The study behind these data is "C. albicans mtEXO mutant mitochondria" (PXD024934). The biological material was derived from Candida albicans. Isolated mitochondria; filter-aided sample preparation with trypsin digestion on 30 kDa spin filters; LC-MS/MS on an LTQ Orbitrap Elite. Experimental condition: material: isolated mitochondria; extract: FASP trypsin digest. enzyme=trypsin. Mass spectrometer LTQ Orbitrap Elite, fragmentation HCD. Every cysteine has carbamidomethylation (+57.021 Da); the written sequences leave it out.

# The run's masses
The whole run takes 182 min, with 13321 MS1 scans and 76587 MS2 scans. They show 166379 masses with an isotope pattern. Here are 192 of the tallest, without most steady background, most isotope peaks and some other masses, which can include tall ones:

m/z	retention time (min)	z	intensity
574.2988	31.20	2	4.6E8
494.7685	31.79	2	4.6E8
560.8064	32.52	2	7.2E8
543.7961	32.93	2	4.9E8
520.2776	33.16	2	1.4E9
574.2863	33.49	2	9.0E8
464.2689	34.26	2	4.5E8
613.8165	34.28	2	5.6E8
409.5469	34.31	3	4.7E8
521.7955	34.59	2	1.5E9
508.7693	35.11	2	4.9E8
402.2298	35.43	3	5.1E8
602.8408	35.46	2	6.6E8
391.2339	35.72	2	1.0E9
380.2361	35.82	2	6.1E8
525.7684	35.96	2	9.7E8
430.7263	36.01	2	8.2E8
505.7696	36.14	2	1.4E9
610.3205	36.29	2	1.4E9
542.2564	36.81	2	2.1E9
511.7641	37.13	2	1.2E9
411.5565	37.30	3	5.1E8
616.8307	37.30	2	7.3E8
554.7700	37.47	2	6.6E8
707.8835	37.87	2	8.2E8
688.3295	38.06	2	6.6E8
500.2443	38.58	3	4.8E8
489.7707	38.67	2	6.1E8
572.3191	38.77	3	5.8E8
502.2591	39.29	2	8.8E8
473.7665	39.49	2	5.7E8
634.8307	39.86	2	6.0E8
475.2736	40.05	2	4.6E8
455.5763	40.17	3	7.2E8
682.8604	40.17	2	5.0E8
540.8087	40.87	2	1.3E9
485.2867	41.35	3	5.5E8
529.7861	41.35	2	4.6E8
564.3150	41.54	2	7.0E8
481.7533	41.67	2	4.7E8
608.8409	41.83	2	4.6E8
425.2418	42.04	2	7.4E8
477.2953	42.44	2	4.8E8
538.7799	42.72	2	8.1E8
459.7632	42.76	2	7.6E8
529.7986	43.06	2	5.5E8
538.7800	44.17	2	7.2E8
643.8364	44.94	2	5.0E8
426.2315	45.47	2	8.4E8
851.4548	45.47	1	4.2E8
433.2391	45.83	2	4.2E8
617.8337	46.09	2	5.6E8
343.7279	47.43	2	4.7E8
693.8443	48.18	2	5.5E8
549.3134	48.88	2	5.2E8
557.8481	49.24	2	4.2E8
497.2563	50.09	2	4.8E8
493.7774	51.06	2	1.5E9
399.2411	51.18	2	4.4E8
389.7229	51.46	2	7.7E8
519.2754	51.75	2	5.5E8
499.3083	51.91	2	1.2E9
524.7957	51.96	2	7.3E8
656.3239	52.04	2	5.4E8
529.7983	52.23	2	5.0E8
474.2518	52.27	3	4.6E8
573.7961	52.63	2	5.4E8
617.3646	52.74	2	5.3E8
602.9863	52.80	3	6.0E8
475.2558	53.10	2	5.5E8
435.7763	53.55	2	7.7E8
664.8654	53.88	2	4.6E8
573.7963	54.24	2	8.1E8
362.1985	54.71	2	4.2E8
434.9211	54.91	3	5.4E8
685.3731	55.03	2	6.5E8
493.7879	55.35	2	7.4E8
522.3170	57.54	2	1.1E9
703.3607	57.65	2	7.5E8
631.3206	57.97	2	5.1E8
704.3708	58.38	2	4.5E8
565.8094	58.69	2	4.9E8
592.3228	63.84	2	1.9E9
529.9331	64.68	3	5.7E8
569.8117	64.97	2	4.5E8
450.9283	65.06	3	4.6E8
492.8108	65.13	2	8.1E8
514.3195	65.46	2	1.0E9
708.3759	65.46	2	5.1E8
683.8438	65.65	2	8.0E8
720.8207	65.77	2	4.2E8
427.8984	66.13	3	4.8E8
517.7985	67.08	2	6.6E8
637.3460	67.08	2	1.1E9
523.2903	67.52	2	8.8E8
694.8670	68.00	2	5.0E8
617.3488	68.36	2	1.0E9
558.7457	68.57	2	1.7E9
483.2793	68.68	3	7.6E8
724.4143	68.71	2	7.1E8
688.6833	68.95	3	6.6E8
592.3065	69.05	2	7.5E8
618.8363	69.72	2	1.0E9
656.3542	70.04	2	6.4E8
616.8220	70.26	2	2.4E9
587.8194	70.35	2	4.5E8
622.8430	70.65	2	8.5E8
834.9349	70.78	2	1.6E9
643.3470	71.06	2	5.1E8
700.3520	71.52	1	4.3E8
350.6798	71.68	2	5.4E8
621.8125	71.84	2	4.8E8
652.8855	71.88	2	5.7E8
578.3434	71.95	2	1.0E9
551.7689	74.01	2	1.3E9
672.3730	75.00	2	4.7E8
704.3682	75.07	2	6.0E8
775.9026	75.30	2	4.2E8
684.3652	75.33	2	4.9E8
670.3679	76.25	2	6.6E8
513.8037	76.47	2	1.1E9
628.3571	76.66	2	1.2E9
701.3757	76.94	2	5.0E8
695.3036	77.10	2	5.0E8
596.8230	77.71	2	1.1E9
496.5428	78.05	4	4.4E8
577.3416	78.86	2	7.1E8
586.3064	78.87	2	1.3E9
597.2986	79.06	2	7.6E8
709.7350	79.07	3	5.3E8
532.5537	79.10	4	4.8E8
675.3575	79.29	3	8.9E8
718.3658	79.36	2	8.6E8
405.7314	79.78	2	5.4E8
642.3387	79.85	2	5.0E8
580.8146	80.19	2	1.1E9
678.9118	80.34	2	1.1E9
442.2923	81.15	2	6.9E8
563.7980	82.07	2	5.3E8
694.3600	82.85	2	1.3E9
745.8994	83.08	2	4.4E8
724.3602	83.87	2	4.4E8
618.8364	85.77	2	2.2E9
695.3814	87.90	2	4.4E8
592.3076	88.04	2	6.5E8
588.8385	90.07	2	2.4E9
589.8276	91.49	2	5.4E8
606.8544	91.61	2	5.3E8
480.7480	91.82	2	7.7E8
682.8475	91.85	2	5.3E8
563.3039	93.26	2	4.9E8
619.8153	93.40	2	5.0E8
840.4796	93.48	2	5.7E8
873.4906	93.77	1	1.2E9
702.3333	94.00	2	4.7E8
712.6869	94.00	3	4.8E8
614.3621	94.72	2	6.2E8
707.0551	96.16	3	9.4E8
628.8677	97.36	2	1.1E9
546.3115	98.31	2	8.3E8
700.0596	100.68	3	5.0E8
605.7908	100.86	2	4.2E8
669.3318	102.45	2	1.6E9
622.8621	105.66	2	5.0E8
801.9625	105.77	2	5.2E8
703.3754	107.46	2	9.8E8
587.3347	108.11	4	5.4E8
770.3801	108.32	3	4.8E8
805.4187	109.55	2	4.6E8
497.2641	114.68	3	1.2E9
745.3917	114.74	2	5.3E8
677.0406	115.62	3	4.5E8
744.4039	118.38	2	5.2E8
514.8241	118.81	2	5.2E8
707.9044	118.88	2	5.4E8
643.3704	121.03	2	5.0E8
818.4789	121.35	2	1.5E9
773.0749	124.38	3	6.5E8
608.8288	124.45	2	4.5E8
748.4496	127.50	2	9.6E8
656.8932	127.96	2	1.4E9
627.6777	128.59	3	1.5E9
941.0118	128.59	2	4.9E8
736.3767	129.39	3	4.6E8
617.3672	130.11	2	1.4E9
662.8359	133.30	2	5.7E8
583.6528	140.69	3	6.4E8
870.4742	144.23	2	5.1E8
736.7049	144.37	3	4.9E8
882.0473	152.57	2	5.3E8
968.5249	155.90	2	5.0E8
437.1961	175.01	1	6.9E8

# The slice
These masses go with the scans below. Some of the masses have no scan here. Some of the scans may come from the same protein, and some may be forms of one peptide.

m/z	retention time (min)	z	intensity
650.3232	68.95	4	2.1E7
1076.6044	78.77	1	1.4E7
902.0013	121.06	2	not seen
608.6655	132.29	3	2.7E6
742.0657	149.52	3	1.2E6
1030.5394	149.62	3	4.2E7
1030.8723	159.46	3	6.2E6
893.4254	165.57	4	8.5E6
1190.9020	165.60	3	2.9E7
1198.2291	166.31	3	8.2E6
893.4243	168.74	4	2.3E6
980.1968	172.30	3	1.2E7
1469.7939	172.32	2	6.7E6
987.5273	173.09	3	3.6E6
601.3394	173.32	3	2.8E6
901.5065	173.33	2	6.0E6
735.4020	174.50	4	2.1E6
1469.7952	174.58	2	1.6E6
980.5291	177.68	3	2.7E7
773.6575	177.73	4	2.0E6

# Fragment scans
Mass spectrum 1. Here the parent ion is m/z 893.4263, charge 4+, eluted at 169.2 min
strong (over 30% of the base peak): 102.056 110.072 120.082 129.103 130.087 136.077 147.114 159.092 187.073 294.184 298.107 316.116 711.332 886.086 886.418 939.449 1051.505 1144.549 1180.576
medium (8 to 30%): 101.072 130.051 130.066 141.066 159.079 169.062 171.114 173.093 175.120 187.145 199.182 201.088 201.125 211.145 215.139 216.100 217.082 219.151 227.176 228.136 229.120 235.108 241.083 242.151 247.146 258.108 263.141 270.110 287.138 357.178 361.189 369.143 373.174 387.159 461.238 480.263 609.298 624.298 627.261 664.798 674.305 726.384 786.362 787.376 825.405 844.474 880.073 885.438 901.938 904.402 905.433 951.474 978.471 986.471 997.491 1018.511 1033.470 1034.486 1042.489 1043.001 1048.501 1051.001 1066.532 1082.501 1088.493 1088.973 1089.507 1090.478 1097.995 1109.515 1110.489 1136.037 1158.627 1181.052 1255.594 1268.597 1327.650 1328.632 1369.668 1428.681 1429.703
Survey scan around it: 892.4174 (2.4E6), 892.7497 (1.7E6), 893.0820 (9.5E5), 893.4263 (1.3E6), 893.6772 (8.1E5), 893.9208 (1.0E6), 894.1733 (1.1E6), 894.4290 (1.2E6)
Putative peptide: VFNVNNNDNIDTIDSGLQEVTDTIDISYNAEK
Probability: 90%
Other candidates: n/a
Marked peaks:
120.082  imm F
136.077  imm Y
147.114  y1
129.103  y1-H2O
102.056  imm E
1144.549  b10
939.449  y8
711.332  y6
130.087  y1-NH3
361.189  b3
624.298  y5
130.066  y2-NH3²⁺
101.072  imm Q
219.151  a2
1369.668  y12
461.238  y4
247.146  b2
1268.597  y11
1327.650  y24²⁺
373.174  int IDSG
357.178  int QEV

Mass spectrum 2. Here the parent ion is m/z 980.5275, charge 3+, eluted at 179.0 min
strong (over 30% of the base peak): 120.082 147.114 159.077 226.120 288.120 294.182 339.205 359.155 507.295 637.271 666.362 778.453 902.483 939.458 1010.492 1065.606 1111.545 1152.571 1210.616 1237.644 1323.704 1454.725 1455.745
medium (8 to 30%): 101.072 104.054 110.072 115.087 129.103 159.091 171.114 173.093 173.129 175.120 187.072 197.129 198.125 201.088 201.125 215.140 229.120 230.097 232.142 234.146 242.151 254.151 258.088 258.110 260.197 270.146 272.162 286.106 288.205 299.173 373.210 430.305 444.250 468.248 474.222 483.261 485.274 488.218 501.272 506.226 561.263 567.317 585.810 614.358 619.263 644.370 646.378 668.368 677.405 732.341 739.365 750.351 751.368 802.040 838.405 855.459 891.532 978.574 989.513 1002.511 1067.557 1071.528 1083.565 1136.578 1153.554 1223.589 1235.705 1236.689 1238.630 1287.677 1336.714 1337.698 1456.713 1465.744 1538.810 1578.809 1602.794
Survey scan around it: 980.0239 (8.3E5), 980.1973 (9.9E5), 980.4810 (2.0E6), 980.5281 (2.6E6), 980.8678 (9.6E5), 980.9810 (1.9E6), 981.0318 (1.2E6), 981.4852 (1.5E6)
Putative peptide: TGLTAGITSAESVVISDTGLSSLTGINVFK with an M+1 precursor
Probability: 99%
Other candidates: n/a
Marked peaks:
1065.606  y10
120.082  imm F
294.182  y2
778.453  y7
339.205  y6²⁺
288.120  int SAE
507.295  y4
159.077  b2
147.114  y1
978.574  y9
129.103  y1-H2O
677.405  y6
272.162  b3
197.129  y3²⁺
483.261  b6-H2O
1002.511  b11
891.532  y8
254.151  y4²⁺
242.151  int AGI
1071.528  b12-H2O
855.459  b10-H2O
1538.810  y15
444.250  b5
501.272  b6
614.358  b7
1235.705  y12
1287.677  b14
373.210  b4

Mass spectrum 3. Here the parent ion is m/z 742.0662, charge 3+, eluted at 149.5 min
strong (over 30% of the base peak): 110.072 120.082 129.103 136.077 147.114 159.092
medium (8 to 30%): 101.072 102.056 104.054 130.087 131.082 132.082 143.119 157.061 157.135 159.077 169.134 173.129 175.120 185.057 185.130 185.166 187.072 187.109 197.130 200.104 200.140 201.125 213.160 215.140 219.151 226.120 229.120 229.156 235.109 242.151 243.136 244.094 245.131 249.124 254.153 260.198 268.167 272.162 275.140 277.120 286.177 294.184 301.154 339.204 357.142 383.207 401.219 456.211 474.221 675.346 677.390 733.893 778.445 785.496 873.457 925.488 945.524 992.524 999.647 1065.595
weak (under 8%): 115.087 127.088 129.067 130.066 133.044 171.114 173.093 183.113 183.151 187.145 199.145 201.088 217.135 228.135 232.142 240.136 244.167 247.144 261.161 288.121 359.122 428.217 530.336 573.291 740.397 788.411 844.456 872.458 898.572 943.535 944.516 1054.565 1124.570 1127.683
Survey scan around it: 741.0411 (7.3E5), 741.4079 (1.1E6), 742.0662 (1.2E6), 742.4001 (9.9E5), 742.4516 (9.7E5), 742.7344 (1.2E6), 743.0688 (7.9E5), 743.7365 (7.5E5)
Putative peptide: SAESVVISDTGLSSLTGINVFK
Probability: 99%
Other candidates: n/a
Marked peaks:
120.082  imm F
129.103  y1-H2O
147.114  y1
159.077  b2
102.056  imm E
130.087  y1-NH3
254.153  y4²⁺
268.167  int SVV-H2O
197.130  y3²⁺
131.082  a2
1065.595  y10
677.390  y6
778.445  y7
286.177  int SVV
456.211  b5-H2O
294.184  y2
357.142  b4-H2O
272.162  int TGL
339.204  y6²⁺
474.221  b5
573.291  b6
288.121  b3

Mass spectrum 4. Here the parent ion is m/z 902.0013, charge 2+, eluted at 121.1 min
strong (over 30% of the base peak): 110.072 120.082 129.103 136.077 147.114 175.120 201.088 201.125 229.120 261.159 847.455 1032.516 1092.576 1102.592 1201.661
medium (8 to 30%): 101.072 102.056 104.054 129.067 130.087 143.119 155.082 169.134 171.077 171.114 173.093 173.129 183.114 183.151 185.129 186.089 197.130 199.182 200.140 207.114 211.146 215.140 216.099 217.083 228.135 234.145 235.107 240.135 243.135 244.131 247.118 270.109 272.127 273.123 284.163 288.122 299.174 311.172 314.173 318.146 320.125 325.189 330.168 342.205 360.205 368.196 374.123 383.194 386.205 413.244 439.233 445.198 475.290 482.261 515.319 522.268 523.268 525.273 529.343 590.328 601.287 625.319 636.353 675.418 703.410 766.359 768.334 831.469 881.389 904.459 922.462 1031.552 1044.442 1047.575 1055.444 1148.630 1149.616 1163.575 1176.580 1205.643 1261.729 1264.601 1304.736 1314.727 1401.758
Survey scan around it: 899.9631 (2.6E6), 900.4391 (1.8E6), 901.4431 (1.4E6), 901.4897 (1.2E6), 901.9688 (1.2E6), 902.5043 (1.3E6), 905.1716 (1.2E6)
Putative peptide: VELAELTSIGN[Deamidated]SLTINK
Probability: 90%
Other candidates: n/a
Marked peaks:
229.120  b2
129.103  y1-H2O
201.125  a2
261.159  y2
847.455  y8
147.114  y1
1148.630  y11
342.205  b3
675.418  y6
130.087  y1-NH3
102.056  imm E
475.290  y4
413.244  b4
1047.575  y10
244.131  y2-NH3

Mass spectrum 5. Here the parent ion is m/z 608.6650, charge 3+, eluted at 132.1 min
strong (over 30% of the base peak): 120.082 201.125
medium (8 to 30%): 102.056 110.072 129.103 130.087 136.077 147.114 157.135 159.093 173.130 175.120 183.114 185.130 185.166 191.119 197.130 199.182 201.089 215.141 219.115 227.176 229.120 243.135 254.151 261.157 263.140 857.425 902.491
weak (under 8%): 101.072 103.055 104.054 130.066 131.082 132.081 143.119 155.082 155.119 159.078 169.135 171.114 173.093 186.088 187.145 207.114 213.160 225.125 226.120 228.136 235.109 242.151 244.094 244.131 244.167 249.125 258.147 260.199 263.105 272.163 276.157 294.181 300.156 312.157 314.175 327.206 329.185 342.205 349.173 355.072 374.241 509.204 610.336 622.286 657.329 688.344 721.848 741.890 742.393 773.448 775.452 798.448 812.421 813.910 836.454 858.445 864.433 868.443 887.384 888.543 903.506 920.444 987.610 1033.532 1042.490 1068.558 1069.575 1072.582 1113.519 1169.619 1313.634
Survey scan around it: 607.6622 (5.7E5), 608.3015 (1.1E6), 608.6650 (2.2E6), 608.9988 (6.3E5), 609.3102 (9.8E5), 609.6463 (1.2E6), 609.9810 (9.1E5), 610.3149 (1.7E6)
Putative peptide: not identified

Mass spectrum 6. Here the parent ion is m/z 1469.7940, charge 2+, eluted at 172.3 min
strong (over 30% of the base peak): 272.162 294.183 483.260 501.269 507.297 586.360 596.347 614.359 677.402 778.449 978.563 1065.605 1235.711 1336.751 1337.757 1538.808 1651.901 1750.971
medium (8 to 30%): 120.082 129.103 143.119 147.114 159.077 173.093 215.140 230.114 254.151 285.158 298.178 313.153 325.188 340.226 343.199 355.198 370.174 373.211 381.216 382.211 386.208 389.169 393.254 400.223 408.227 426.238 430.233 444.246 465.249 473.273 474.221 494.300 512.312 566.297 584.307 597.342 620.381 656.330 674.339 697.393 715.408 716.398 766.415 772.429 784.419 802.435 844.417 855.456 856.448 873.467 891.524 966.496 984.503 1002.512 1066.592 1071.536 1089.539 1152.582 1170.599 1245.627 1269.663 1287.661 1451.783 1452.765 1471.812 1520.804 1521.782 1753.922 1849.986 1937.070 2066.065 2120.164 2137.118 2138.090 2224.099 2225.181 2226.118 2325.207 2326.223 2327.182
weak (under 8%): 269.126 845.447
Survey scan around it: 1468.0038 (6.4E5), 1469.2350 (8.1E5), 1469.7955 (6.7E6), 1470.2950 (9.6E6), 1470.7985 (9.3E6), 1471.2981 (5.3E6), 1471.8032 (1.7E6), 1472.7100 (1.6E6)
Against scan 3, the neutral mass is about 714.40 Da heavier. Shared peaks include that scan's y1, y2, y6, y7 and y10. Moved by the same mass: that scan's b2 to 873.467 (b10 here), b3 to 1002.512 (b11 here), b6 to 1287.661 (b14 here).
Putative peptide: TGLTAGITSAESVVISDTGLSSLTGINVFK
Probability: 99%
Other candidates: n/a
Marked peaks:
1538.808  y15
483.260  b6-H2O
1651.901  y16
1750.971  y17
677.402  y6
778.449  y7
507.297  y4
501.269  b6
614.359  b7
1065.605  y10
596.347  b7-H2O
1337.757  y13 13C
1336.751  y13
294.183  y2
272.162  b3
1235.711  y12
978.563  y9
586.360  a7
426.238  b5-H2O
1937.070  y19
1451.783  y14
715.408  b8
1170.599  b13-H2O
697.393  b8-H2O
444.246  b5
2326.223  y23 13C
855.456  b10-H2O
373.211  b4
355.198  b4-H2O
343.199  int GLTA
1071.536  b12-H2O
2137.118  y21
1089.539  b12
984.503  b11-H2O
473.273  a6
159.077  b2
891.524  y8
2325.207  y23
230.114  int TAG
784.419  b9-H2O
120.082  imm F
1287.661  b14
802.435  b9
393.254  y3
1002.512  b11
254.151  b3-H2O
129.103  y1-H2O
173.093  int TA
389.169  int TSAE
620.381  y5
873.467  b10
215.140  int LT
285.158  int GIN
1521.782  y15-NH3
147.114  y1
386.208  int TGIN
1269.663  b14-H2O
2120.164  y21-NH3
1520.804  y15-H2O

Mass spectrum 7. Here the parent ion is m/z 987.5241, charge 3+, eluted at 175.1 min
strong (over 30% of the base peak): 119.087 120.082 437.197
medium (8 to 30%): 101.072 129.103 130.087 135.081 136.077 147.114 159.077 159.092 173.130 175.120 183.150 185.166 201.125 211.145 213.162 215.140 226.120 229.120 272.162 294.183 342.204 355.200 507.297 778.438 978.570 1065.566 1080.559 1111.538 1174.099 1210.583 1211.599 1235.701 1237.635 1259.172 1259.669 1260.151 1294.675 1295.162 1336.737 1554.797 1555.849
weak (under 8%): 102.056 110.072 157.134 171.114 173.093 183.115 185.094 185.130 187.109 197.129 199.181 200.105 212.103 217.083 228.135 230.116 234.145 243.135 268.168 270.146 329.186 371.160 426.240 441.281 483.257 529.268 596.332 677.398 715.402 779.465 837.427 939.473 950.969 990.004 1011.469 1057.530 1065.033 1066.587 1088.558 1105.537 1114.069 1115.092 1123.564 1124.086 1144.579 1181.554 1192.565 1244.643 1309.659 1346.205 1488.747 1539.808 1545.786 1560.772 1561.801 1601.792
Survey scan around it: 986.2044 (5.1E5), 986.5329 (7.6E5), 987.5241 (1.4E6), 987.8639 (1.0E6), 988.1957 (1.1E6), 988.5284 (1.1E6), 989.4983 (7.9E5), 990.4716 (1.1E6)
Against scan 6, this peptide measures about 21.98 Da heavier. Shared peaks include that scan's y1, y2, y4, y6, y7, y9, y12 and y13. Moved by the same mass: that scan's b12 to 1111.538, b14 to 1309.659.
Putative peptide: TGLTAGITSAESVVISDTGLSSLTGINVFK with a sodium ion in place of a proton (+21.982 Da); the site is not settled
Probability: 90%
Other candidates: n/a
Marked peaks:
120.082  imm F
1259.669  y25²⁺ 13C
147.114  y1
778.438  y7
272.162  b3
129.103  y1-H2O
159.077  b2
1210.583  b13
1336.737  y13
1174.099  y23²⁺
978.570  y9
507.297  y4
1111.538  b12
294.183  y2
355.200  b4-H2O
1235.701  y12
1294.675  y26²⁺
130.087  y1-NH3
1259.172  y25²⁺
1123.564  y22²⁺
197.129  y3²⁺
426.240  b5-H2O
483.257  b6-H2O
212.103  int TAG-H2O
230.116  int TAG
1309.659  b14
677.398  y6
1192.565  b13-H2O
715.402  b8
596.332  b7-H2O

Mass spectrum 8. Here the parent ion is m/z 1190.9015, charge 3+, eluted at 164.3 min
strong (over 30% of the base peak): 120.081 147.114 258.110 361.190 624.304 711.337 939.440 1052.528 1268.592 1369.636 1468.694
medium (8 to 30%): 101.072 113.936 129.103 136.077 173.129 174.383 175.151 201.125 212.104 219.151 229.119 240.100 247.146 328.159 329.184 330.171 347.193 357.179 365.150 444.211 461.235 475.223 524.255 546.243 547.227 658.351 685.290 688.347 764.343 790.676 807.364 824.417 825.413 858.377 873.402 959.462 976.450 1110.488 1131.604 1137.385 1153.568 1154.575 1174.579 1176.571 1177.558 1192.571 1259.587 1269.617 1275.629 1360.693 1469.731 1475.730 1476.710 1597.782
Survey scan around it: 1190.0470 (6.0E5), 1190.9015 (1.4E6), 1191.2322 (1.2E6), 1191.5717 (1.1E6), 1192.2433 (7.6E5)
Same neutral mass as scan 1, at another charge, but 5 min earlier. Recurring here: that scan's b2, b3, y1, y4, y5, y6, y8 and y11.
Putative peptide: VFNVNNNDNIDTIDSGLQEVTDTIDISYNAEK
Probability: 99%
Other candidates: n/a
Marked peaks:
711.337  y6
120.081  imm F
361.190  b3
1369.636  y12
939.440  y8
258.110  int QE
1052.528  y9
147.114  y1
624.304  y5
1268.592  y11
1468.694  y13
1597.782  y14
201.125  int VT
240.100  int QE-H2O
136.077  imm Y
129.103  y1-H2O
1154.575  y10 13C
229.119  int ID
347.193  y3
357.179  int QEV
219.151  a2
824.417  y7
330.171  y3-NH3
101.072  imm Q
1153.568  y10
444.211  y4-NH3
247.146  b2
1259.587  b11
461.235  y4
173.129  int VT-CO
688.347  b6
329.184  y3-H2O

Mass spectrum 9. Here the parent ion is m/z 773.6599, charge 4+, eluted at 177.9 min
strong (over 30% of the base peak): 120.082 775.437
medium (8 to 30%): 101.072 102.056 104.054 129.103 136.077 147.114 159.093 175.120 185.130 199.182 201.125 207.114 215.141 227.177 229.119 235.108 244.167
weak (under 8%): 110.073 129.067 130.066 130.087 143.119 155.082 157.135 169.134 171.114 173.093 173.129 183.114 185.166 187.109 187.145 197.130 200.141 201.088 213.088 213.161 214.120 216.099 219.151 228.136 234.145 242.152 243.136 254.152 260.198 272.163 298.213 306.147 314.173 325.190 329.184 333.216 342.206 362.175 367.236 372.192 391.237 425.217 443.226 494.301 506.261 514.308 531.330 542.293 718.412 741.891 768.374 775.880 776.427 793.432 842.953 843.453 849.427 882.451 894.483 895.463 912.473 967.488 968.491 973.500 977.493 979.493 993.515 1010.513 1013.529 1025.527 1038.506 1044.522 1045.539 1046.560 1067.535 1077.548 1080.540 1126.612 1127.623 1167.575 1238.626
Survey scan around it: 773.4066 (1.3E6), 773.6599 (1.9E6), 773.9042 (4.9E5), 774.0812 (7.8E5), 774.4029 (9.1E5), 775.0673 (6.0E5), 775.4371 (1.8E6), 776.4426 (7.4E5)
Putative peptide: VELAELTSIGNSLTINKNDDLTELDFPK with an M+2 precursor
Probability: 85%
Other candidates: anything else [15%]
Marked peaks:
120.082  imm F
129.103  y1-H2O
229.119  b2
201.125  a2
147.114  y1
244.167  y2
102.056  imm E
1167.575  y21²⁺
425.217  y7²⁺
130.087  y1-NH3
506.261  y4
391.237  y3
342.206  b3
973.500  y17-NH3²⁺
1077.548  y9
849.427  y7
843.453  b8
1067.535  y19²⁺

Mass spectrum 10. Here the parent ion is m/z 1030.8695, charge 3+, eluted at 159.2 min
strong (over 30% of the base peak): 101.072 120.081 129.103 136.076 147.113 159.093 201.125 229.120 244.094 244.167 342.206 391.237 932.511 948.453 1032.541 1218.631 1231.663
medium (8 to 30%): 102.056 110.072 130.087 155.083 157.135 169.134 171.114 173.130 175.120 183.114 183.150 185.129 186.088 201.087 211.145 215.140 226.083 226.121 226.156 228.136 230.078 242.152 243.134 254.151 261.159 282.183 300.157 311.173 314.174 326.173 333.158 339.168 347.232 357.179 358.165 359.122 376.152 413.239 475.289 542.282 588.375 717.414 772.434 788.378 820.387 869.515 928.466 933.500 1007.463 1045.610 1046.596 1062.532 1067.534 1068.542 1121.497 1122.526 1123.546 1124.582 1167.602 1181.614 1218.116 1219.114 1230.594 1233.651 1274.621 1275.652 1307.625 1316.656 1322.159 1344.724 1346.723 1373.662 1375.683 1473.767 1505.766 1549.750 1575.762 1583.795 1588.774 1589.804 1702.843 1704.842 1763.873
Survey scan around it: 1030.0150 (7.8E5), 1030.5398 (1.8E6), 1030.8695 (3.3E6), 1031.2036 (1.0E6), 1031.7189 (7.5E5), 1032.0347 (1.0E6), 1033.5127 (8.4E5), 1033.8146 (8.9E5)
Relative to scan 4, the neutral mass is about 1287.60 Da heavier. The peaks in common include that scan's b2, b3, b4 and y1.
Putative peptide: VELAELTSIGNSLTINKN[Deamidated]DDLTELDFPK
Probability: 70%
Other candidates: VELAELTSIGNSLTIN[Deamidated]KNDDLTELDFPK [10%]; anything else [20%]
The site of the modification is ambiguous.
Marked peaks (first sequence):
229.120  b2
120.081  imm F
201.125  a2
244.167  y2
342.206  b3
129.103  y1-H2O
147.113  y1
1218.631  y22²⁺
391.237  y3
314.174  int ELA
102.056  imm E
226.156  y2-H2O
413.239  b4
1124.582  y20²⁺
130.087  y1-NH3
358.165  int ELD
1307.625  y11
542.282  b5
1763.873  y15
1549.750  y13

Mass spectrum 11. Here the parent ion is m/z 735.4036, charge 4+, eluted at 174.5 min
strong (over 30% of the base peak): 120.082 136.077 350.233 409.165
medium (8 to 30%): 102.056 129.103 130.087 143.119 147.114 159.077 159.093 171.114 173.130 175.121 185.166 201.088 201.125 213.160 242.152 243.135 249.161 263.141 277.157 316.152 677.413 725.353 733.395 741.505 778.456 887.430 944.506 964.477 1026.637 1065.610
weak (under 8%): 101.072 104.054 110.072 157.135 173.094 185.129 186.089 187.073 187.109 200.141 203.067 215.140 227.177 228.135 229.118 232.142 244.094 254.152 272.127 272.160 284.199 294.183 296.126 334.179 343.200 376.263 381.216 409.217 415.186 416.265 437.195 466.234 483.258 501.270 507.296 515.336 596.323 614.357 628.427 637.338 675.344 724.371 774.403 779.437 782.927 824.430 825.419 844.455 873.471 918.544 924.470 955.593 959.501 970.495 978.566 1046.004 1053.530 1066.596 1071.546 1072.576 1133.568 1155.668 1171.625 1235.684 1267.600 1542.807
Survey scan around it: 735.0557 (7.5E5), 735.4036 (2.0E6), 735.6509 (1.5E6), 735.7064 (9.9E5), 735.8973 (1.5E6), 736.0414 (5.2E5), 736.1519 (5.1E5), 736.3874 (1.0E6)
The same neutral mass as scan 6, at another charge, but 2 min later. The peaks in common include that scan's b7, b10, y1, y2, y4, y7, y9 and y10.
Putative peptide: TGLTAGITSAESVVISDTGLSSLTGINVFK
Probability: 90%
Other candidates: n/a
Marked peaks:
120.082  imm F
778.456  y7
147.114  y1
102.056  imm E
129.103  y1-H2O
130.087  y1-NH3
159.077  b2
1065.610  y10
277.157  y2-NH3
294.183  y2
272.160  b3
873.471  b10
507.296  y4
614.357  b7
1071.546  b12-H2O
483.258  b6-H2O
978.566  y9
501.270  b6
254.152  y4²⁺
381.216  y7-NH3²⁺

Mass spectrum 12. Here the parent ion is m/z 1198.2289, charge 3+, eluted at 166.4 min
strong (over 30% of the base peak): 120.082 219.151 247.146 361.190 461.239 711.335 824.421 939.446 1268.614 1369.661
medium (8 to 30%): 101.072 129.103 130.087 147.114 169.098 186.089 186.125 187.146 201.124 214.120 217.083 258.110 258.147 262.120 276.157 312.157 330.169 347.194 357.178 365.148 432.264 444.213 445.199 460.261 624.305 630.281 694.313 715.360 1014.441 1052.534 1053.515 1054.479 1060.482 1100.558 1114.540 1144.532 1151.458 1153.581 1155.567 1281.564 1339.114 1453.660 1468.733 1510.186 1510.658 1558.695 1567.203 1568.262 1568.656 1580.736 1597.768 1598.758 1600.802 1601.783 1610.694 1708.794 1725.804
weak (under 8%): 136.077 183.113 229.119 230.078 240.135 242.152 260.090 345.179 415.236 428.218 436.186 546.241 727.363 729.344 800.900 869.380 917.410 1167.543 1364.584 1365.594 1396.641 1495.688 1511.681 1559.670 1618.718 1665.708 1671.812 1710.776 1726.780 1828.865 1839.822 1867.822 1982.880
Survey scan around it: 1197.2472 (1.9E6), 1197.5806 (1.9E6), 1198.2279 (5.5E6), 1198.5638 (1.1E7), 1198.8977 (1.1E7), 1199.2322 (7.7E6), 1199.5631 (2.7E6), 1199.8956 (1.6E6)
Against scan 8, this peptide measures about 21.98 Da heavier. Shared peaks include scan 8's y6, y7, y8, y9, y10, y11, y12 and y14.
Putative peptide: VFNVNNNDNIDTIDSGLQEVTDTIDISYNAEK plus a sodium ion in place of a proton (+21.982 Da), site not determined
Probability: 90%
Other candidates: n/a
Marked peaks:
361.190  b3
711.335  y6
1369.661  y12
120.082  imm F
939.446  y8
219.151  a2
247.146  b2
461.239  y4
1268.614  y11
824.421  y7
1468.733  y13
262.120  int FN
186.125  int NV-CO
624.305  y5
1153.581  y10
1598.758  y14 13C
1052.534  y9
1597.768  y14
258.110  int QE
347.194  y3
432.264  a4
147.114  y1
214.120  int NV
276.157  y2
1610.694  b14
460.261  b4
258.147  y2-H2O
1567.203  y28²⁺
101.072  imm Q
1558.695  y28-NH3²⁺
201.124  int VT
129.103  y1-H2O
445.199  int EVTD
1144.532  b10
365.148  int SYN
130.087  y1-NH3
1510.186  y27²⁺
1708.794  y15-NH3
186.089  int NA
217.083  int DT
330.169  y3-NH3
1725.804  y15
357.178  int QEV
1580.736  y14-NH3
1060.482  y19²⁺
1014.441  b9-NH3
694.313  y6-NH3
444.213  y4-NH3
242.152  int LQ
1867.822  b17
917.410  b8
436.186  int SYNA
229.119  int ID
136.077  imm Y
428.218  int GLQE
1167.543  y21²⁺
183.113  int VT-H2O
230.078  int ND

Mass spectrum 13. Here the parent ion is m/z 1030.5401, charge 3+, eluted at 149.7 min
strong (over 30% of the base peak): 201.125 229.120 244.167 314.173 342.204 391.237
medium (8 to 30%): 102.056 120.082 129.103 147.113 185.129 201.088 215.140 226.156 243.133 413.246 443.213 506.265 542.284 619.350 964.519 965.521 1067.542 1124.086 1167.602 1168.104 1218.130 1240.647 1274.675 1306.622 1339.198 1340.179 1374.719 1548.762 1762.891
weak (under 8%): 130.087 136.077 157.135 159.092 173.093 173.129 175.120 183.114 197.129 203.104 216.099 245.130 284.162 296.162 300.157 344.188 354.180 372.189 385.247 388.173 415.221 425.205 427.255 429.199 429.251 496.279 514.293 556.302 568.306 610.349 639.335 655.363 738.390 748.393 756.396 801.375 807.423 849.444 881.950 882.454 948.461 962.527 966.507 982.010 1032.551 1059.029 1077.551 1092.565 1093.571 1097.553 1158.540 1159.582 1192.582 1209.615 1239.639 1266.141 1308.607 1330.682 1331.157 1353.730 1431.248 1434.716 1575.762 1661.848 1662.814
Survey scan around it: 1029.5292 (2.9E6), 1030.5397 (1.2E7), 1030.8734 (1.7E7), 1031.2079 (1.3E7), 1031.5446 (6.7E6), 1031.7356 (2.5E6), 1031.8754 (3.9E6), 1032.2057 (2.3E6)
Compared with scan 4, this peptide measures about 1286.61 Da heavier. Shared peaks include that scan's b2, b3, b4 and y1.
Putative peptide: VELAELTSIGNSLTINKNDDLTELDFPK
Probability: 99%
Other candidates: n/a
Marked peaks:
229.120  b2
244.167  y2
201.125  a2
342.204  b3
314.173  int ELA
391.237  y3
1218.130  y22²⁺
1067.542  y19²⁺
1168.104  y21²⁺ 13C
185.129  int LA
201.088  int AE
542.284  b5
1274.675  y23²⁺
129.103  y1-H2O
413.246  b4
1548.762  y13
1167.602  y21²⁺
1306.622  y11
102.056  imm E
120.082  imm F
226.156  y2-H2O
215.140  int LT
506.265  y4
147.113  y1
443.213  int ELAE
619.350  y5
1374.719  y25²⁺
243.133  int EL
1124.086  y20²⁺
1339.198  y24²⁺
1762.891  y15
157.135  int LA-CO
962.527  y8
748.393  y6
1209.615  y22-NH3²⁺
655.363  b6
1059.029  y19-NH3²⁺
1330.682  y24-NH3²⁺
197.129  int LT-H2O
1077.551  y9
1434.716  y12
296.162  int ELA-H2O
1661.848  y14
514.293  a5
1192.582  y10
849.444  y7
882.454  y15²⁺ 13C
982.010  y17²⁺
245.130  int FP
372.189  int SIGN
130.087  y1-NH3
427.255  int LAEL
415.221  int AELT
1266.141  y23-NH3²⁺
385.247  a4
173.093  int AE-CO
881.950  y15²⁺
1431.248  y26²⁺

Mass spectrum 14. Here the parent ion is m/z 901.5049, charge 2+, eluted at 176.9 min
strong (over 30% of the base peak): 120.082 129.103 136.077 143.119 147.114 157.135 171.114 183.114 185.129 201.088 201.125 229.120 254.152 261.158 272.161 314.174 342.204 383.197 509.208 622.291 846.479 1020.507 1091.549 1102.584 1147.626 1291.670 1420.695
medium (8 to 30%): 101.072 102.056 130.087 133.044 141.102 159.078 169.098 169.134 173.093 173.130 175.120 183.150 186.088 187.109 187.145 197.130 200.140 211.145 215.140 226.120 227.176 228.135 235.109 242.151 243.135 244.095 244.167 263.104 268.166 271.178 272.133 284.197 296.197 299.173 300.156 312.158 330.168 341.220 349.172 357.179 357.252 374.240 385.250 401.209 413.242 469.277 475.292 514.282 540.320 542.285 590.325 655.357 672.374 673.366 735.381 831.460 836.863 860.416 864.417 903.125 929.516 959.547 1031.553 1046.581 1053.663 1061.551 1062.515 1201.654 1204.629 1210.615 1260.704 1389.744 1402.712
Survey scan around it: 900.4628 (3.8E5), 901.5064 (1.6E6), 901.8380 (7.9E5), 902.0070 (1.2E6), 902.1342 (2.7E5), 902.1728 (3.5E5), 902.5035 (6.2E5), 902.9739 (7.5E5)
Relative to scan 4, this peptide measures about 0.99 Da lighter. The peaks in common include scan 4's b2, b3, b4, y1, y2 and y4. Shifted by that mass: that scan's y8 to 846.479, y10 to 1046.581, y11 to 1147.626.
Putative peptide: VELAELTSIGNSLTINK
Probability: 99%
Other candidates: n/a
Marked peaks:
229.120  b2
129.103  y1-H2O
201.125  a2
314.174  int ELA
147.114  y1
261.158  y2
342.204  b3
846.479  y8
1147.626  y11
130.087  y1-NH3
102.056  imm E
1260.704  y12
413.242  b4
959.547  y9
1046.581  y10
475.292  y4
655.357  b6
542.285  b5
1389.744  y13
374.240  y3

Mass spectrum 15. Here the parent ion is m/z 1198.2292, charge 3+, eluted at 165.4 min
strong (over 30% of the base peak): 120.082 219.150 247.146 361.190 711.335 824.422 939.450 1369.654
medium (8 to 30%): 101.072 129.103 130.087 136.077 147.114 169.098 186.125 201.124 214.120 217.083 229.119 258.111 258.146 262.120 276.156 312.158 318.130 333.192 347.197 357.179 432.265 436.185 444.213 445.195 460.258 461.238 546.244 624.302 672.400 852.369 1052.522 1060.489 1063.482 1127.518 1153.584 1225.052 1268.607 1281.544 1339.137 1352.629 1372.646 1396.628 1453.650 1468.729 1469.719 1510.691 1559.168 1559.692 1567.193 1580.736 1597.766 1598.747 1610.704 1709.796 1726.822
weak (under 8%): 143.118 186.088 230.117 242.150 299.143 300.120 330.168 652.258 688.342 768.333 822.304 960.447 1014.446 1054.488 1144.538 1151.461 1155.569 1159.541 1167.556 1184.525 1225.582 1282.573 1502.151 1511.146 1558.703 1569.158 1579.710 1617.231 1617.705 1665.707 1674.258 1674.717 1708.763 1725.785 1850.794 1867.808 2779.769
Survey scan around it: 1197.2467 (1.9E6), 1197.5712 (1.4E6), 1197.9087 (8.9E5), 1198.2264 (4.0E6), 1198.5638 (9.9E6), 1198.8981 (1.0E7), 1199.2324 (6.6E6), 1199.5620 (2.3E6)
The same precursor as scan 12. Shared peaks include that scan's y10, y11, y12, y13, y14, y19²⁺, y21²⁺ and y28²⁺.
Putative peptide: VFNVNNNDNIDTIDSGLQEVTDTIDISYNAEK with a sodium ion in place of a proton (+21.982 Da) (unlocalised)
Probability: 90%
Other candidates: n/a
Marked peaks:
361.190  b3
711.335  y6
1369.654  y12
120.082  imm F
219.150  a2
939.450  y8
247.146  b2
824.422  y7
1153.584  y10
1268.607  y11
461.238  y4
262.120  int FN
258.111  int QE
1469.719  y13 13C
1052.522  y9
624.302  y5
1468.729  y13
1597.766  y14
186.125  int NV-CO
432.265  a4
347.197  y3
460.258  b4
214.120  int NV
147.114  y1
1567.193  y28²⁺
129.103  y1-H2O
357.179  int QEV
1610.704  b14
201.124  int VT
276.156  y2
101.072  imm Q
258.146  y2-H2O
445.195  int EVTD
436.185  int SYNA
229.119  int ID
318.130  int TDT
444.213  y4-NH3
1060.489  y19²⁺
217.083  int DT
136.077  imm Y
1580.736  y14-NH3
1225.052  y22²⁺
1352.629  y12-NH3
130.087  y1-NH3
333.192  a3
1127.518  b10-NH3
242.150  int LQ
1167.556  y21²⁺
1558.703  y28-NH3²⁺
1014.446  b9-NH3
1850.794  b17-NH3
330.168  y3-NH3
186.088  int NA
688.342  b6
1144.538  b10
230.117  int QE-CO
300.120  int TDT-H2O

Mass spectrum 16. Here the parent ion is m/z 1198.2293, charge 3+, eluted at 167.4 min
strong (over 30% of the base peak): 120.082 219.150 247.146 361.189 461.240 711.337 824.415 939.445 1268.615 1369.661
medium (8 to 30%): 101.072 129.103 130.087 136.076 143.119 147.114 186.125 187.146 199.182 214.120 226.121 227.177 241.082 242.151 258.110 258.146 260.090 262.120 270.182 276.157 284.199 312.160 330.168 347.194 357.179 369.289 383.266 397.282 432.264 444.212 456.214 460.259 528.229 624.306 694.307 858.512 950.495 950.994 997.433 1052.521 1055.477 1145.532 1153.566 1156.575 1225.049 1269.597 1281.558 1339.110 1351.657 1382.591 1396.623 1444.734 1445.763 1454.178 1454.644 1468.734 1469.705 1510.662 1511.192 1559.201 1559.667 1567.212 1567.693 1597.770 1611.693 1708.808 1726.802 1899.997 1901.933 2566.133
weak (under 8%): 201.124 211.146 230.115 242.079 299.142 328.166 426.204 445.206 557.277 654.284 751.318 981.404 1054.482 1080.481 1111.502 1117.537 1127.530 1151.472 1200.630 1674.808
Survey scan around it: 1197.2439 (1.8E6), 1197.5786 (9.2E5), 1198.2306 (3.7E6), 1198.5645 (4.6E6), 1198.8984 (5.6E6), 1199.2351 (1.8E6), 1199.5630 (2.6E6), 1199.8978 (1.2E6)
The same precursor as scan 15, but 2 min later. A modification may sit on another residue here, which would move the fragments between the two sites. Shared peaks include scan 15's y9, y10, y11, y12, y13, y14, y22²⁺ and y28²⁺.
Putative peptide: VFNVNNNDNIDTIDSGLQEVTDTIDISYNAEK with a sodium ion in place of a proton (+21.982 Da) (unlocalised)
Probability: 90%
Other candidates: n/a
Marked peaks:
711.337  y6
361.189  b3
120.082  imm F
1369.661  y12
939.445  y8
219.150  a2
247.146  b2
824.415  y7
461.240  y4
1268.615  y11
186.125  int NV-CO
262.120  int FN
258.110  int QE
624.306  y5
347.194  y3
1468.734  y13
1597.770  y14
432.264  a4
1153.566  y10
1052.521  y9
147.114  y1
460.259  b4
101.072  imm Q
444.212  y4-NH3
214.120  int NV
1567.212  y28²⁺
136.076  imm Y
129.103  y1-H2O
330.168  y3-NH3
1281.558  b11
357.179  int QEV
1156.575  y21²⁺
276.157  y2
694.307  y6-NH3
1382.591  b12
1351.657  y12-H2O
1708.808  y15-NH3
242.151  int LQ
260.090  int DSG
130.087  y1-NH3
258.146  y2-H2O
1225.049  y22²⁺
230.115  int QE-CO
557.277  b5-NH3
1127.530  b10-NH3
328.166  int NVN
201.124  int VT
242.079  int DSG-H2O

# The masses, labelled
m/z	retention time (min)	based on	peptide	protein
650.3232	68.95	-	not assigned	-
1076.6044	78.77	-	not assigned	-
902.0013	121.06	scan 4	VELAELTSIGN[Deamidated]SLTINK	ECM33
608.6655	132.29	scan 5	not assigned	-
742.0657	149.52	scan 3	SAESVVISDTGLSSLTGINVFK	ECM33
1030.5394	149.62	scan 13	VELAELTSIGNSLTINKNDDLTELDFPK	ECM33
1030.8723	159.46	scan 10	VELAELTSIGNSLTINKN[Deamidated]DDLTELDFPK (uncertain)	ECM33, if the peptide is right
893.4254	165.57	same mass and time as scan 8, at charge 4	VFNVNNNDNIDTIDSGLQEVTDTIDISYNAEK	ECM33
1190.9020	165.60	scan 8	VFNVNNNDNIDTIDSGLQEVTDTIDISYNAEK	ECM33
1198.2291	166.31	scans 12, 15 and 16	VFNVNNNDNIDTIDSGLQEVTDTIDISYNAEK, carrying a sodium ion in place of a proton (+21.982 Da) at an undetermined site	ECM33
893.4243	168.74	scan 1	VFNVNNNDNIDTIDSGLQEVTDTIDISYNAEK	ECM33
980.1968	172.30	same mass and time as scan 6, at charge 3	TGLTAGITSAESVVISDTGLSSLTGINVFK	ECM33
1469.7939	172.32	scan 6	TGLTAGITSAESVVISDTGLSSLTGINVFK	ECM33
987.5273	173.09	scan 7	TGLTAGITSAESVVISDTGLSSLTGINVFK and a sodium ion in place of a proton (+21.982 Da), position not fixed by the fragments	ECM33
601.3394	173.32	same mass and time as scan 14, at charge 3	VELAELTSIGNSLTINK	ECM33
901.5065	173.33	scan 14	VELAELTSIGNSLTINK	ECM33
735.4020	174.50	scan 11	TGLTAGITSAESVVISDTGLSSLTGINVFK	ECM33
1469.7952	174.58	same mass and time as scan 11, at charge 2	TGLTAGITSAESVVISDTGLSSLTGINVFK	ECM33
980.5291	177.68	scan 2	TGLTAGITSAESVVISDTGLSSLTGINVFK with an M+1 precursor	ECM33
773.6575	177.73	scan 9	VELAELTSIGNSLTINKNDDLTELDFPK with an M+2 precursor	ECM33

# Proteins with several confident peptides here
- Scans 1, 2, 3, 4, 6, 7, 8, 9, 11, 12, 13, 14, 15 and 16: 5 peptides of Ecm33p (ECM33, A0A1D8PCY4). These scans cover residues 139-168, 171-202 and 246-273 of its 423 residues. Scan 10 may belong here too.